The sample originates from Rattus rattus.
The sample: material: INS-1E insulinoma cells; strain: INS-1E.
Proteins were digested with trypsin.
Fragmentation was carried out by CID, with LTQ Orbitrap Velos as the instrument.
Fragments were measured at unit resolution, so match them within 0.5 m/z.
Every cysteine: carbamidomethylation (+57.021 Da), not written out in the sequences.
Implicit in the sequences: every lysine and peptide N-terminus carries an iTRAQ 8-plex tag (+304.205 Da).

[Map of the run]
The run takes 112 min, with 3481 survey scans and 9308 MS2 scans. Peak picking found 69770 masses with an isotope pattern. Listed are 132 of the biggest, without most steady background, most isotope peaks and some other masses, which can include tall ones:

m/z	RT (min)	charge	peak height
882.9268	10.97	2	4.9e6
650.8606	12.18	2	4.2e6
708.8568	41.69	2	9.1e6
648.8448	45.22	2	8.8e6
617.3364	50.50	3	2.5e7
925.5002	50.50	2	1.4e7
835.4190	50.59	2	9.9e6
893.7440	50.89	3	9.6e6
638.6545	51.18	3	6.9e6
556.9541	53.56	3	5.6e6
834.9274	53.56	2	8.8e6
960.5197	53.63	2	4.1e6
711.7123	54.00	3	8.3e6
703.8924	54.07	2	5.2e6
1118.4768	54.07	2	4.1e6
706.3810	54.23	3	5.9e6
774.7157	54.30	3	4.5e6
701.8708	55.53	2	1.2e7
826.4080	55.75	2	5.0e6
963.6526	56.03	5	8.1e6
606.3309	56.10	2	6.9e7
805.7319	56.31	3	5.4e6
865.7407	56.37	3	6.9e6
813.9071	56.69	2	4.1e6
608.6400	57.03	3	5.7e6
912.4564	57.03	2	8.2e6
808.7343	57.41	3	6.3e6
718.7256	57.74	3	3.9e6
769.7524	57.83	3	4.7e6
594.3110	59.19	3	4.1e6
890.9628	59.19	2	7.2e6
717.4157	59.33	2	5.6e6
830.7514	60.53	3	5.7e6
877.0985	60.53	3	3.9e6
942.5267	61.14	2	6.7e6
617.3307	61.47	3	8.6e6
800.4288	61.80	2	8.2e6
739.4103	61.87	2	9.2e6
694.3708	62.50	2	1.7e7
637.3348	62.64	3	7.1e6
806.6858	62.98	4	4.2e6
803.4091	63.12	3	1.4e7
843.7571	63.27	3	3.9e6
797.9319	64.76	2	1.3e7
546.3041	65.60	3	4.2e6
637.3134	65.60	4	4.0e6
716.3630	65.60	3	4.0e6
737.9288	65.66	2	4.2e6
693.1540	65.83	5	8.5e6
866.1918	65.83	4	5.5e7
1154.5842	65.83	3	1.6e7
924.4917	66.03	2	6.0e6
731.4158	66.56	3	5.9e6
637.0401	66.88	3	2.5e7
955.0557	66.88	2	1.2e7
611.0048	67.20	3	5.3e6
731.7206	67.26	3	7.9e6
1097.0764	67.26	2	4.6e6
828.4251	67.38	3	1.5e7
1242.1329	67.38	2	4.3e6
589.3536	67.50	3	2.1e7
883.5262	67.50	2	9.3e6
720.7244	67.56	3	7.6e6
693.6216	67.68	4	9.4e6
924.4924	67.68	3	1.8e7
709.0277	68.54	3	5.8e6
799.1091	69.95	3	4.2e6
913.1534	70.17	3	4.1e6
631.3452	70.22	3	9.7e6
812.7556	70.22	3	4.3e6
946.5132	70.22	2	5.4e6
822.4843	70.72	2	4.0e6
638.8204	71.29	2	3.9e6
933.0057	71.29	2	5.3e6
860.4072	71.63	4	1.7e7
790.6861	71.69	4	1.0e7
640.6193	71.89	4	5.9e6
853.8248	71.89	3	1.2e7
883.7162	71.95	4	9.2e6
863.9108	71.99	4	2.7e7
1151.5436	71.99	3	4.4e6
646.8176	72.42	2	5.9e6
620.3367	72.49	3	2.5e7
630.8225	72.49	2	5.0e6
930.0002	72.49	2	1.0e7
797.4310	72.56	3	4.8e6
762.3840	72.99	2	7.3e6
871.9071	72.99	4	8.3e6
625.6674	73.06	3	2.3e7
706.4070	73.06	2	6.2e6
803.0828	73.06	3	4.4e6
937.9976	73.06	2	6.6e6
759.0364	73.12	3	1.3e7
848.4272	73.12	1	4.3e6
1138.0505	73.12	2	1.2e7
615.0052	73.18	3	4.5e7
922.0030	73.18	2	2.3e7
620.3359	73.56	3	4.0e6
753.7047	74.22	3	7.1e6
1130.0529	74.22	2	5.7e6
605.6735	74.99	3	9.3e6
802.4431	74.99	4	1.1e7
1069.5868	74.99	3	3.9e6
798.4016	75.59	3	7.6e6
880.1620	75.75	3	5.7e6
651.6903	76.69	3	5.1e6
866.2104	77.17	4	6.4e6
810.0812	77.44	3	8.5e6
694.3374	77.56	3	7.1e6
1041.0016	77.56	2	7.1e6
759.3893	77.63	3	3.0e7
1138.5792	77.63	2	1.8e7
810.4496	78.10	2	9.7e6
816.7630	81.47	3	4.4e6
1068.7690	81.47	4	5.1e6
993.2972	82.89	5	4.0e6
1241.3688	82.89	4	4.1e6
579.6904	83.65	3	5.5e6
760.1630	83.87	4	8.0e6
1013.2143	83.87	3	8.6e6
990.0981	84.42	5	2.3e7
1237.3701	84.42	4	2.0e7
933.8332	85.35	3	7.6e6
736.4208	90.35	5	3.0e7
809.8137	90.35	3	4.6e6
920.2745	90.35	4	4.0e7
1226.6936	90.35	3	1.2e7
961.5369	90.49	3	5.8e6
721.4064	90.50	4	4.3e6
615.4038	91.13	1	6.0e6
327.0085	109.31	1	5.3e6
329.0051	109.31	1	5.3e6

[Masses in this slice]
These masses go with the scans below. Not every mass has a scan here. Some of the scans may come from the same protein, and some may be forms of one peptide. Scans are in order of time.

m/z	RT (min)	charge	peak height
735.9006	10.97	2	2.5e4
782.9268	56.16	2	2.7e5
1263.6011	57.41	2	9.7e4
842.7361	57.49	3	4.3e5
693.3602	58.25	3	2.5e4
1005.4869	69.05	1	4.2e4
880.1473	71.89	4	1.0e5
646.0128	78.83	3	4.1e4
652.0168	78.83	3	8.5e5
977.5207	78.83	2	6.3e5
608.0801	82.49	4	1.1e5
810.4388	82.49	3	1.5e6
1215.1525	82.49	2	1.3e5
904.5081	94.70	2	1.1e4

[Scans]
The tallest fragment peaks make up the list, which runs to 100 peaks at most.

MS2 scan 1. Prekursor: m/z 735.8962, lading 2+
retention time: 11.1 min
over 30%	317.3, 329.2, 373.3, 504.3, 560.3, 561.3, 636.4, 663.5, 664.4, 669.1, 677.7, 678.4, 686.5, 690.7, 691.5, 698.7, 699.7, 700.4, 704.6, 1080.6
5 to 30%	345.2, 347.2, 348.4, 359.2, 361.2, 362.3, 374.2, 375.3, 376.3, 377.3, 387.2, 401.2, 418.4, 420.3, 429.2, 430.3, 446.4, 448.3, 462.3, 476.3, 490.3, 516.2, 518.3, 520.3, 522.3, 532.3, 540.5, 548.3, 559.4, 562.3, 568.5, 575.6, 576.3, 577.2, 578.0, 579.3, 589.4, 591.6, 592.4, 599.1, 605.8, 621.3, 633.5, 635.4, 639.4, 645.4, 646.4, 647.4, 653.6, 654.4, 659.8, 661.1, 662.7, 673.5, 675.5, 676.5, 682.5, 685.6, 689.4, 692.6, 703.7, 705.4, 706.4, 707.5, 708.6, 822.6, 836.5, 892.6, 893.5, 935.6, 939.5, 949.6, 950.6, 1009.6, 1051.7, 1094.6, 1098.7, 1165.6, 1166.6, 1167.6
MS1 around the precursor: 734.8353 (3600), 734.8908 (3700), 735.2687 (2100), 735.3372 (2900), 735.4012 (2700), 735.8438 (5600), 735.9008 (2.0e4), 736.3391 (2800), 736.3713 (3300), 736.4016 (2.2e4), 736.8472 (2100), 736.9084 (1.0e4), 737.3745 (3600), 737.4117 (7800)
What each peak is: none made
Top hit: no confident match

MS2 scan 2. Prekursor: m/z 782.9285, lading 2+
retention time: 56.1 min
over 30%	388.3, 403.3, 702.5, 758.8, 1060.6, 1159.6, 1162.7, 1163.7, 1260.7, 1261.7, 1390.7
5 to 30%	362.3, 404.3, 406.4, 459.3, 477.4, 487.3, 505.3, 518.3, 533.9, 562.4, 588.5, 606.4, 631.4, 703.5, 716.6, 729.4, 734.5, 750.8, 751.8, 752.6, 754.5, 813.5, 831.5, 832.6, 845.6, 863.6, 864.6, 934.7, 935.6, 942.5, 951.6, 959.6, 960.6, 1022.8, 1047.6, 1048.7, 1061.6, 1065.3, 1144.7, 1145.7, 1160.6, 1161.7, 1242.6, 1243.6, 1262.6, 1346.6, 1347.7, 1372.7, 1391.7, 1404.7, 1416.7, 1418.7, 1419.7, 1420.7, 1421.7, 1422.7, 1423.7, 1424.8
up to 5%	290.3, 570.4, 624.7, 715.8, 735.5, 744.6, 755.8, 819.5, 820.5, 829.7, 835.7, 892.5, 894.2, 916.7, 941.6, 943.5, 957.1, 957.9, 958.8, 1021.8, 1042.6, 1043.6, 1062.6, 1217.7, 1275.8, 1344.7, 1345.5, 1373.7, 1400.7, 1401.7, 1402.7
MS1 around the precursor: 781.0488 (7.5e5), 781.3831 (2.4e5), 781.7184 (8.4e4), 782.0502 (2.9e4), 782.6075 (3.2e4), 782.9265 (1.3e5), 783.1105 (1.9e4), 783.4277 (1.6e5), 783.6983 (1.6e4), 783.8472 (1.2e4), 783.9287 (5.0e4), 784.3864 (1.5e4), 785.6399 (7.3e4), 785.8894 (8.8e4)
What each peak is: [(290.3, "y2"), (403.3, "y3"), (518.3, "y4"), (631.4, "y5"), (702.5, "y6"), (831.5, "y7"), (959.6, "y8"), (1060.6, "y9"), (1159.6, "y10"), (406.4, "b1"), (505.3, "b2"), (606.4, "b3"), (734.5, "b4"), (863.6, "b5"), (934.7, "b6"), (1047.6, "b7"), (1162.7, "b8"), (1275.8, "b9"), (1390.7, "b10"), (813.5, "y7-H2O"), (941.6, "y8-H2O"), (942.5, "y8-NH3"), (1042.6, "y9-H2O"), (1043.6, "y9-NH3"), (487.3, "b2-H2O"), (588.5, "b3-H2O"), (716.6, "b4-H2O"), (845.6, "b5-H2O"), (916.7, "b6-H2O"), (1144.7, "b8-H2O"), (1372.7, "b10-H2O"), (477.4, "a2"), (404.3, "y3 13C"), (703.5, "y6 13C"), (735.5, "b4 13C"), (832.6, "y7 13C"), (864.6, "b5 13C"), (935.6, "b6 13C"), (943.5, "y8-NH3 13C"), (960.6, "y8 13C"), (1048.7, "b7 13C"), (1061.6, "y9 13C"), (1160.6, "y10 13C"), (1163.7, "b8 13C"), (1373.7, "b10-H2O 13C"), (1391.7, "b10 13C")]
Top hit: TVTQEALDLDR, probability 0.99

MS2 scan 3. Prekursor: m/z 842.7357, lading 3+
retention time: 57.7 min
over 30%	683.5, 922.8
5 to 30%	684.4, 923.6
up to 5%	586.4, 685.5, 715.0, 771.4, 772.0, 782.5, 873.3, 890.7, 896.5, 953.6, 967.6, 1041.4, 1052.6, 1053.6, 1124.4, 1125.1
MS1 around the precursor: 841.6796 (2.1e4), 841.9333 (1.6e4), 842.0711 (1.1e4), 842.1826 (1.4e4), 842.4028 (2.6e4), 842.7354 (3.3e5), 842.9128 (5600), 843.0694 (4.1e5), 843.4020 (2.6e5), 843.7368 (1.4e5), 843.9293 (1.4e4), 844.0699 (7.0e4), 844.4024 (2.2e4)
What each peak is: [(683.5, "y6"), (1052.6, "b7"), (922.8, "b14^2"), (715.0, "b10-H2O^2"), (684.4, "y6 13C"), (1053.6, "b7 13C")]
Top hit: EM(ox)SADVVCM(ox)SLANVPPGEQR, probability 0.90

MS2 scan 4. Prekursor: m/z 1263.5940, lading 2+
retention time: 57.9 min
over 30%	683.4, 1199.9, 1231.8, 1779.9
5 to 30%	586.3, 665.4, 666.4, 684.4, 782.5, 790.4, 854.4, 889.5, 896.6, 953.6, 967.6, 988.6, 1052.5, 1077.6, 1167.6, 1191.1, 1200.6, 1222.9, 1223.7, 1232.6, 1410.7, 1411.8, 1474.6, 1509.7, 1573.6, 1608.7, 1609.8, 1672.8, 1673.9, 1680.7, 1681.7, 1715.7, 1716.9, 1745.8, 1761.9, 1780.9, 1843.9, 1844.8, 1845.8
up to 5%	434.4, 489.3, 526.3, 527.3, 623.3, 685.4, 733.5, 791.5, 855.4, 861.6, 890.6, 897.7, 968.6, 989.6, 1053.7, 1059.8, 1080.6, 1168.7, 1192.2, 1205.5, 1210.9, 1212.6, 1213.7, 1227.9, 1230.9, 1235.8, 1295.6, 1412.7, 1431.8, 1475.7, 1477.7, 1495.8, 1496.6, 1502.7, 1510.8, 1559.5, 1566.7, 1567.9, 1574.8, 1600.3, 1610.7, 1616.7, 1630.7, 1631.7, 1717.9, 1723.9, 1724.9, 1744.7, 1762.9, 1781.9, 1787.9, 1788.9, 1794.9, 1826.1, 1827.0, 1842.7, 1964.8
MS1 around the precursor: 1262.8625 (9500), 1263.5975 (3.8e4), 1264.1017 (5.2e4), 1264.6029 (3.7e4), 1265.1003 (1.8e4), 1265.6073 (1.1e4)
What each peak is: [(489.3, "y4"), (586.3, "y5"), (683.4, "y6"), (782.5, "y7"), (896.6, "y8"), (967.6, "y9"), (1080.6, "y10"), (1167.6, "y11"), (1474.6, "y13"), (1573.6, "y14"), (1672.8, "y15"), (434.4, "b1"), (854.4, "b5"), (953.6, "b6"), (1052.5, "b7"), (1212.6, "b8"), (1630.7, "b12"), (1744.7, "b13"), (1843.9, "b14"), (665.4, "y6-H2O"), (1827.0, "b14-NH3"), (1716.9, "a13"), (684.4, "y6 13C"), (855.4, "b5 13C"), (897.7, "y8 13C"), (968.6, "y9 13C"), (1053.7, "b7 13C"), (1168.7, "y11 13C"), (1475.7, "y13 13C"), (1574.8, "y14 13C"), (1631.7, "b12 13C"), (1673.9, "y15 13C"), (1844.8, "b14 13C")]
Top hit: EM(ox)SADVVCM(ox)SLANVPPGEQR, probability 0.99

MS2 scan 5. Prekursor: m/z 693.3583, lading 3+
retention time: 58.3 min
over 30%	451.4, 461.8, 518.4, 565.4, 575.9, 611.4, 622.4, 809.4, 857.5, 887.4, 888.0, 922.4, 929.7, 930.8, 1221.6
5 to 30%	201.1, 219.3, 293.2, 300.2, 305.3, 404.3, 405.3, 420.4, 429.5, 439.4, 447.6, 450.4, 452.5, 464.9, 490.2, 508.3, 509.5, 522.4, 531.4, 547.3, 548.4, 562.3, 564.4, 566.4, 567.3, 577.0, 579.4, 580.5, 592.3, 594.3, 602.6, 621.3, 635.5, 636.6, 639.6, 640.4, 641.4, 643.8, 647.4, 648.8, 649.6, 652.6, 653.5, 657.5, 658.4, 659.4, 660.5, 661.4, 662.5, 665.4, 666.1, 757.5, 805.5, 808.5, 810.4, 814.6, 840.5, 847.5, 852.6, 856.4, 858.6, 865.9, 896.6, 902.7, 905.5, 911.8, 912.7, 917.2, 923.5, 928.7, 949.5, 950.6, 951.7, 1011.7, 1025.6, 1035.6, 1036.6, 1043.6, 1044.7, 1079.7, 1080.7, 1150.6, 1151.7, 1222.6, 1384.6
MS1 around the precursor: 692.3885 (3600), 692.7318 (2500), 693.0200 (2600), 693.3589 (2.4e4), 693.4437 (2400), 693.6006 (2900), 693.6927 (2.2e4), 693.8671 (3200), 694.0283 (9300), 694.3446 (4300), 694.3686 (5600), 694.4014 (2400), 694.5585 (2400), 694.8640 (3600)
What each peak is: [(451.4, "y1"), (565.4, "y2"), (857.5, "y4"), (429.5, "y4^2"), (928.7, "y5"), (464.9, "y5^2"), (1043.6, "y6"), (522.4, "y6^2"), (635.5, "y8^2"), (420.4, "b1"), (809.4, "b4"), (922.4, "b5"), (461.8, "b5^2"), (1035.6, "b6"), (518.4, "b6^2"), (1150.6, "b7"), (575.9, "b7^2"), (1221.6, "b8"), (611.4, "b8^2"), (1384.6, "b9"), (757.5, "b10^2"), (814.6, "b11^2"), (548.4, "y2-NH3"), (840.5, "y4-NH3"), (1025.6, "y6-H2O"), (905.5, "b5-NH3"), (805.5, "b11-H2O^2"), (452.5, "y1 13C"), (566.4, "y2 13C"), (810.4, "b4 13C"), (858.6, "y4 13C"), (923.5, "b5 13C"), (1036.6, "b6 13C"), (1044.7, "y6 13C"), (1151.7, "b7 13C"), (1222.6, "b8 13C")]
Top hit: DM(ox)NQILDAYENK, probability 0.99

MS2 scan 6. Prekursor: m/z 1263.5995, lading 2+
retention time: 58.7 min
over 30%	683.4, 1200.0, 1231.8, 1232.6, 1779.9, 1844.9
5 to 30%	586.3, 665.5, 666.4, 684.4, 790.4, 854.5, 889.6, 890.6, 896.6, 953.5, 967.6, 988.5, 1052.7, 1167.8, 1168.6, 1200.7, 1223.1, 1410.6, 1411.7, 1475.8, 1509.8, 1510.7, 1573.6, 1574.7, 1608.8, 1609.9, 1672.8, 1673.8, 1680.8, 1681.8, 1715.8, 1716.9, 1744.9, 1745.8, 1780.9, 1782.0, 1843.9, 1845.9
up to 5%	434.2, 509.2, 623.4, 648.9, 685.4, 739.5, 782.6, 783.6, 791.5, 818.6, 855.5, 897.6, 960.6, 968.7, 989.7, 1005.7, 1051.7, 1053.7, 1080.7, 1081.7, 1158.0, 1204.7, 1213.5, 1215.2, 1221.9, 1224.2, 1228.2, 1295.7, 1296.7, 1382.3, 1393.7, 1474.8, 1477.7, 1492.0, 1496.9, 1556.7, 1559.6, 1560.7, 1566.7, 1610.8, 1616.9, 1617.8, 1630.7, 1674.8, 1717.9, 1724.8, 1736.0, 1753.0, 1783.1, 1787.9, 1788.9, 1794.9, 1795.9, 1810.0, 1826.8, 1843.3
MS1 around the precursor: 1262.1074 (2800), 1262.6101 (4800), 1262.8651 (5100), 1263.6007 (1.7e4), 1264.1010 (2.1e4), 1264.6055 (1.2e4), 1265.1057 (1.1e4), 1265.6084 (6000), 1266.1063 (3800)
Same precursor as scan 4. Shared peaks include scan 4's y5, y6, y7, y8, y9, y10, y13 and y15.
What each peak is: [(586.3, "y5"), (683.4, "y6"), (782.6, "y7"), (896.6, "y8"), (967.6, "y9"), (1080.7, "y10"), (1474.8, "y13"), (1672.8, "y15"), (1787.9, "y16"), (434.2, "b1"), (739.5, "b4"), (854.5, "b5"), (953.5, "b6"), (1052.7, "b7"), (1744.9, "b13"), (1843.9, "b14"), (665.5, "y6-H2O"), (666.4, "y6-NH3"), (1296.7, "y12-H2O"), (1556.7, "y14-NH3"), (1716.9, "a13"), (684.4, "y6 13C"), (855.5, "b5 13C"), (897.6, "y8 13C"), (968.7, "y9 13C"), (1053.7, "b7 13C"), (1081.7, "y10 13C"), (1673.8, "y15 13C"), (1745.8, "b13 13C"), (1788.9, "y16 13C")]
Top hit: EM(ox)SADVVCM(ox)SLANVPPGEQR, probability 0.99

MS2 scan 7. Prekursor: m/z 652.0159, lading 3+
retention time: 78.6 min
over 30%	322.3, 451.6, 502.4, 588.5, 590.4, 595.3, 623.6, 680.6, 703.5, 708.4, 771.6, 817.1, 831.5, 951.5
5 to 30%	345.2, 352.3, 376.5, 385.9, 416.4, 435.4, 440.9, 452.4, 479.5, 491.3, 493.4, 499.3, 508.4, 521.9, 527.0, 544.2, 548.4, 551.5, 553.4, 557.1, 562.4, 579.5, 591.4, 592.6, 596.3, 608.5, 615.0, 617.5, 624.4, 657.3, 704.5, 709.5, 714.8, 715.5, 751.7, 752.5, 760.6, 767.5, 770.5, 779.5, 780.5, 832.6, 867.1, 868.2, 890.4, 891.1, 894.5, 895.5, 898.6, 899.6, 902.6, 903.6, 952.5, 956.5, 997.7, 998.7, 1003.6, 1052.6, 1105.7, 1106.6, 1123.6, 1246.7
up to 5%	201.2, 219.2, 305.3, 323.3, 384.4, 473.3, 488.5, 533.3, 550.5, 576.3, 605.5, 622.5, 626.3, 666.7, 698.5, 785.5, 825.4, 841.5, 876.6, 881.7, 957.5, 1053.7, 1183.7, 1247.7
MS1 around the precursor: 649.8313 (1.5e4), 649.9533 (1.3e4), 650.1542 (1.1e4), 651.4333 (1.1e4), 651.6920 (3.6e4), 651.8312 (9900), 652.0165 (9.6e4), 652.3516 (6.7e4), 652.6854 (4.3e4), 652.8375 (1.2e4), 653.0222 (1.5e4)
What each peak is: [(322.3, "y2"), (435.4, "y3"), (595.3, "y4"), (708.4, "y5"), (779.5, "y6"), (894.5, "y7"), (951.5, "y8"), (1052.6, "y9"), (527.0, "y9^2"), (1123.6, "y10"), (626.3, "y11^2"), (491.3, "b2"), (590.4, "b3"), (703.5, "b4"), (831.5, "b5"), (902.6, "b6"), (1003.6, "b7"), (502.4, "b7^2"), (588.5, "b9^2"), (1246.7, "b10"), (623.6, "b10^2"), (680.6, "b11^2"), (760.6, "b12^2"), (817.1, "b13^2"), (890.4, "b14^2"), (553.4, "y10-H2O^2"), (617.5, "y11-H2O^2"), (473.3, "b2-H2O"), (493.4, "b7-H2O^2"), (521.9, "b8-H2O^2"), (579.5, "b9-H2O^2"), (615.0, "b10-H2O^2"), (562.4, "a3 or y10^2"), (591.4, "b3 13C"), (596.3, "y4 13C"), (704.5, "b4 13C"), (709.5, "y5 13C"), (780.5, "y6 13C"), (832.6, "b5 13C"), (895.5, "y7 13C"), (903.6, "b6 13C"), (952.5, "y8 13C"), (1053.7, "y9 13C"), (1247.7, "b10 13C")]
Top hit: ADVIQATGDAICIFR, probability 0.99

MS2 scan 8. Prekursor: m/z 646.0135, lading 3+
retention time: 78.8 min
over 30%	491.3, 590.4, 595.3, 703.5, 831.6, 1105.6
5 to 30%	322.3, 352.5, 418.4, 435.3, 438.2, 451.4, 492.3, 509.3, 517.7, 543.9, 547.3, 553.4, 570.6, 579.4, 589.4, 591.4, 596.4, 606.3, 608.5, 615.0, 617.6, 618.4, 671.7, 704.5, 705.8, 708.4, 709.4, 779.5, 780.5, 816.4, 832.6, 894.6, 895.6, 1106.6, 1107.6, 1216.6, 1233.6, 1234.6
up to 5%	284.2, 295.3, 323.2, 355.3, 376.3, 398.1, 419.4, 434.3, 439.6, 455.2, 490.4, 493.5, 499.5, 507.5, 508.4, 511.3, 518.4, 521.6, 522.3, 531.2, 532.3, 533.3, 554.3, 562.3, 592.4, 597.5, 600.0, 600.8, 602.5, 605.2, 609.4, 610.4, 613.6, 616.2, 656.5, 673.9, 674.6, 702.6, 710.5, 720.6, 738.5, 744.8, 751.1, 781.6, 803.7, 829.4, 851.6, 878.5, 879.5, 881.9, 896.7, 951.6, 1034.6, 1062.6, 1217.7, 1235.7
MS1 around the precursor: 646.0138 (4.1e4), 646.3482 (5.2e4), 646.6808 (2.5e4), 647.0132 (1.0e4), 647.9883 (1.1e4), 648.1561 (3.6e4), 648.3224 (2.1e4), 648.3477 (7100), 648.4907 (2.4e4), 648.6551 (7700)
Compared with scan 7, this peptide measures about 18.01 Da lighter. Shared peaks include scan 7's b5, y2, y3, y4, y5, y6, y7 and y8. Moved by the same mass, divided by the ion's charge: that scan's b9^2 to 579.4, b10^2 to 615.0, y9 to 1034.6, y10 to 1105.6, y11^2 to 617.6.
What each peak is: [(322.3, "y2"), (435.3, "y3"), (595.3, "y4"), (708.4, "y5"), (779.5, "y6"), (894.6, "y7"), (951.6, "y8"), (1034.6, "y9"), (1105.6, "y10"), (553.4, "y10^2"), (1233.6, "y11"), (617.6, "y11^2"), (673.9, "y12^2"), (376.3, "b1"), (491.3, "b2"), (590.4, "b3"), (703.5, "b4"), (831.6, "b5"), (579.4, "b9^2"), (615.0, "b10^2"), (1216.6, "y11-NH3"), (608.5, "y11-H2O^2"), (492.3, "b2 13C"), (591.4, "b3 13C"), (596.4, "y4 13C"), (704.5, "b4 13C"), (709.4, "y5 13C"), (780.5, "y6 13C"), (832.6, "b5 13C"), (895.6, "y7 13C"), (1106.6, "y10 13C"), (1217.7, "y11-NH3 13C"), (1234.6, "y11 13C")]
Top hit: ADVIQAT(-h2o)GDAICIFR, probability 0.90

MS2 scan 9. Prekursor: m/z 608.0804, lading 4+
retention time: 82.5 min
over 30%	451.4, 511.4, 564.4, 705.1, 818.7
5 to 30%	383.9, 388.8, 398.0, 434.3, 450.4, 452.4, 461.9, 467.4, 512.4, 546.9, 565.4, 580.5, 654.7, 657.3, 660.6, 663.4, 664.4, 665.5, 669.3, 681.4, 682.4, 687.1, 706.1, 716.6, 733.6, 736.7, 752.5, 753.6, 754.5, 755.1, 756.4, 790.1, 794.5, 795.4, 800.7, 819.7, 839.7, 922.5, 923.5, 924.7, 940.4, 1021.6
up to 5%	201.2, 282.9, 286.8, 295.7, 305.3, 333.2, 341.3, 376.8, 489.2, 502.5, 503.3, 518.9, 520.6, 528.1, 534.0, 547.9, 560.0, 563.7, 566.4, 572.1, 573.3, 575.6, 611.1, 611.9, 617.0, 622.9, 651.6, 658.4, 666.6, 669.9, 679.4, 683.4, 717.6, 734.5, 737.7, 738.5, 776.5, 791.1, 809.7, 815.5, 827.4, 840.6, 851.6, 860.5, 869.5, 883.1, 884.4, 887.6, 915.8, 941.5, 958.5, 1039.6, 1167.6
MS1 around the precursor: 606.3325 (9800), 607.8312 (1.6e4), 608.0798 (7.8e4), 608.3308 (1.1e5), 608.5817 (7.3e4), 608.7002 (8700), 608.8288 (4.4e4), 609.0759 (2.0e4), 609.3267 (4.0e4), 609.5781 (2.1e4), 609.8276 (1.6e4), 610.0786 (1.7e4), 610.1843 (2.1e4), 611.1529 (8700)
What each peak is: [(451.4, "y1"), (564.4, "y2"), (665.5, "y3"), (752.5, "y4"), (851.6, "y5"), (705.1, "y10^2"), (754.5, "y11^2"), (818.7, "y12^2"), (434.3, "b1"), (681.4, "b3"), (794.5, "b4"), (398.0, "b4^2"), (922.5, "b5"), (461.9, "b5^2"), (1021.6, "b6"), (511.4, "b6^2"), (733.6, "b10^2"), (790.1, "b11^2"), (839.7, "b12^2"), (663.4, "b3-H2O"), (776.5, "b4-H2O"), (669.3, "b9^2 or y9^2"), (452.4, "y1 13C"), (565.4, "y2 13C"), (664.4, "b3-H2O 13C"), (666.6, "y3 13C"), (682.4, "b3 13C"), (753.6, "y4 13C"), (795.4, "b4 13C"), (923.5, "b5 13C")]
Top hit: ECSLQVAEDELVSTLK, probability 0.99

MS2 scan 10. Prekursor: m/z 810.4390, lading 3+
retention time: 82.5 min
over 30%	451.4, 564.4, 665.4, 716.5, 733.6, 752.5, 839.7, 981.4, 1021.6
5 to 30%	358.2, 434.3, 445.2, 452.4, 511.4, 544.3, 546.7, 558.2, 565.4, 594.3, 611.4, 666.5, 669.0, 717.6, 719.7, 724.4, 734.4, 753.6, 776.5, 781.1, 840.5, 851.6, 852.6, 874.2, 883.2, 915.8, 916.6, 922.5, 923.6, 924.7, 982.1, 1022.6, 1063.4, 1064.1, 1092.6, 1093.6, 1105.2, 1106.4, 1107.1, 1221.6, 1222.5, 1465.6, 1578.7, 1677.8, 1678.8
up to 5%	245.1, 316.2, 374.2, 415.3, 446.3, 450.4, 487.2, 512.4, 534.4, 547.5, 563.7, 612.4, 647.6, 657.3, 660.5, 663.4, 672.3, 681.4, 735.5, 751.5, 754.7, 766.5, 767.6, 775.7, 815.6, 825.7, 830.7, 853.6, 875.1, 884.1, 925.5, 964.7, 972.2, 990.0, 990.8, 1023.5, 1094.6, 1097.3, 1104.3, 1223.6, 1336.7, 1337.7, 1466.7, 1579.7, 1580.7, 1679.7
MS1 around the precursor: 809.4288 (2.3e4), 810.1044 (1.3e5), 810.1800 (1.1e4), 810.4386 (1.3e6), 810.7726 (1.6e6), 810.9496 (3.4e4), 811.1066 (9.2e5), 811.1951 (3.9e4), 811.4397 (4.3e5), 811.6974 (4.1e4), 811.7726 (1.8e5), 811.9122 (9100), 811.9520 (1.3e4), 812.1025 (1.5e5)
The same neutral mass as scan 9, in a different charge state and at about the same time. Recurring here: scan 9's b6^2, b10^2, b12^2, y1, y2, y3, y4 and y5.
What each peak is: [(451.4, "y1"), (564.4, "y2"), (665.4, "y3"), (752.5, "y4"), (851.6, "y5"), (964.7, "y6"), (434.3, "b1"), (594.3, "b2"), (681.4, "b3"), (922.5, "b5"), (1021.6, "b6"), (511.4, "b6^2"), (1092.6, "b7"), (1221.6, "b8"), (611.4, "b8^2"), (1336.7, "b9"), (669.0, "b9^2"), (1465.6, "b10"), (733.6, "b10^2"), (1578.7, "b11"), (1677.8, "b12"), (839.7, "b12^2"), (883.2, "b13^2"), (663.4, "b3-H2O"), (776.5, "b4-H2O"), (724.4, "b10-H2O^2"), (874.2, "b13-H2O^2"), (924.7, "b14-H2O^2"), (981.4, "b15-H2O^2"), (452.4, "y1 13C"), (565.4, "y2 13C"), (666.5, "y3 13C"), (753.6, "y4 13C"), (852.6, "y5 13C"), (923.6, "b5 13C"), (1022.6, "b6 13C"), (1093.6, "b7 13C"), (1222.5, "b8 13C"), (1466.7, "b10 13C"), (1579.7, "b11 13C"), (1678.8, "b12 13C")]
Top hit: ECSLQVAEDELVSTLK, probability 0.99

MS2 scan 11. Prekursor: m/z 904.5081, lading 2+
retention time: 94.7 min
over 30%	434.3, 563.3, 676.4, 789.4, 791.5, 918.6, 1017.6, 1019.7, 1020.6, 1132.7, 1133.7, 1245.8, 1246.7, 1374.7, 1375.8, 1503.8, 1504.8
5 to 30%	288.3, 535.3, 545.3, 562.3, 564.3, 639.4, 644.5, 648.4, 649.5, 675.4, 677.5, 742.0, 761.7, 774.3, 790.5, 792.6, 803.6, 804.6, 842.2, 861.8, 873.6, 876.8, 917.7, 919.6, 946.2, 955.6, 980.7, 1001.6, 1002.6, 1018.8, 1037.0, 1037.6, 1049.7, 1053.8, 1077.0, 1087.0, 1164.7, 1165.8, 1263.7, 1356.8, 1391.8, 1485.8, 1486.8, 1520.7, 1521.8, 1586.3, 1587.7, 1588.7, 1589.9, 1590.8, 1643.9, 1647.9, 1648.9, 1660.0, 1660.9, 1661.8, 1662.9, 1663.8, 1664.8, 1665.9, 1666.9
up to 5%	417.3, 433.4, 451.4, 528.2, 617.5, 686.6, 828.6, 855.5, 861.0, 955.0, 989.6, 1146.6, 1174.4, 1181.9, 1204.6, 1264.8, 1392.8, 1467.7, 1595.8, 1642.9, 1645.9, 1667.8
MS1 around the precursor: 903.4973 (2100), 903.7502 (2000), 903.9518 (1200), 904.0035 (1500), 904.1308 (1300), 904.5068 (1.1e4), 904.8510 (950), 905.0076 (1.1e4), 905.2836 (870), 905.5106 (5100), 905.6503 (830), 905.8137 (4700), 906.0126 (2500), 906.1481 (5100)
What each peak is: [(288.3, "y2"), (417.3, "y3"), (644.5, "y5"), (791.5, "y6"), (1019.7, "y8"), (1132.7, "y9"), (1245.8, "y10"), (1374.7, "y11"), (434.3, "b1"), (563.3, "b2"), (676.4, "b3"), (789.4, "b4"), (918.6, "b5"), (1017.6, "b6"), (1164.7, "b7"), (1263.7, "b8"), (1391.8, "b9"), (1520.7, "b10"), (873.6, "y7-NH3"), (1001.6, "y8-H2O"), (1002.6, "y8-NH3"), (1356.8, "y11-H2O"), (535.3, "a2"), (648.4, "a3"), (989.6, "a6"), (545.3, "y4 or b2-H2O"), (564.3, "b2 13C"), (677.5, "b3 13C"), (790.5, "b4 13C"), (792.6, "y6 13C"), (919.6, "b5 13C"), (1020.6, "y8 13C"), (1133.7, "y9 13C"), (1165.8, "b7 13C"), (1246.7, "y10 13C"), (1264.8, "b8 13C"), (1375.8, "y11 13C"), (1392.8, "b9 13C"), (1521.8, "b10 13C")]
Top hit: EEIIEVFVQELR, probability 0.99

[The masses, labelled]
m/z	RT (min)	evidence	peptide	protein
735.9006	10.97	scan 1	unknown	-
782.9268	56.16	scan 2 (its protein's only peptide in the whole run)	TVTQEALDLDR	Stk11ip (rests on one peptide)
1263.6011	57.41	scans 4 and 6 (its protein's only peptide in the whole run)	EM(ox)SADVVCM(ox)SLANVPPGEQR	Sf3b3 (rests on one peptide)
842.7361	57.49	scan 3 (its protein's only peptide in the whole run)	EM(ox)SADVVCM(ox)SLANVPPGEQR	Sf3b3 (rests on one peptide)
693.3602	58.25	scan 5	DM(ox)NQILDAYENK	Wars1
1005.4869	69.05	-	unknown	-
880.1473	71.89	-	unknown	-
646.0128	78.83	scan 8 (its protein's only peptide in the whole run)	ADVIQAT(-h2o)GDAICIFR	Ssrp1 (rests on one peptide)
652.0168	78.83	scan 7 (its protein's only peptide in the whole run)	ADVIQATGDAICIFR	Ssrp1 (rests on one peptide)
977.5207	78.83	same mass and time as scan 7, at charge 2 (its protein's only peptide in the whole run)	ADVIQATGDAICIFR	Ssrp1 (rests on one peptide)
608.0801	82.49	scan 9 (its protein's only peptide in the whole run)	ECSLQVAEDELVSTLK	Ubl4a (rests on one peptide)
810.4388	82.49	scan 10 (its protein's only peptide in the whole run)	ECSLQVAEDELVSTLK	Ubl4a (rests on one peptide)
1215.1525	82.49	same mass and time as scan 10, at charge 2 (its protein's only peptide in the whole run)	ECSLQVAEDELVSTLK	Ubl4a (rests on one peptide)
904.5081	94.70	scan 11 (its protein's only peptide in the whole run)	EEIIEVFVQELR	Vasp (rests on one peptide)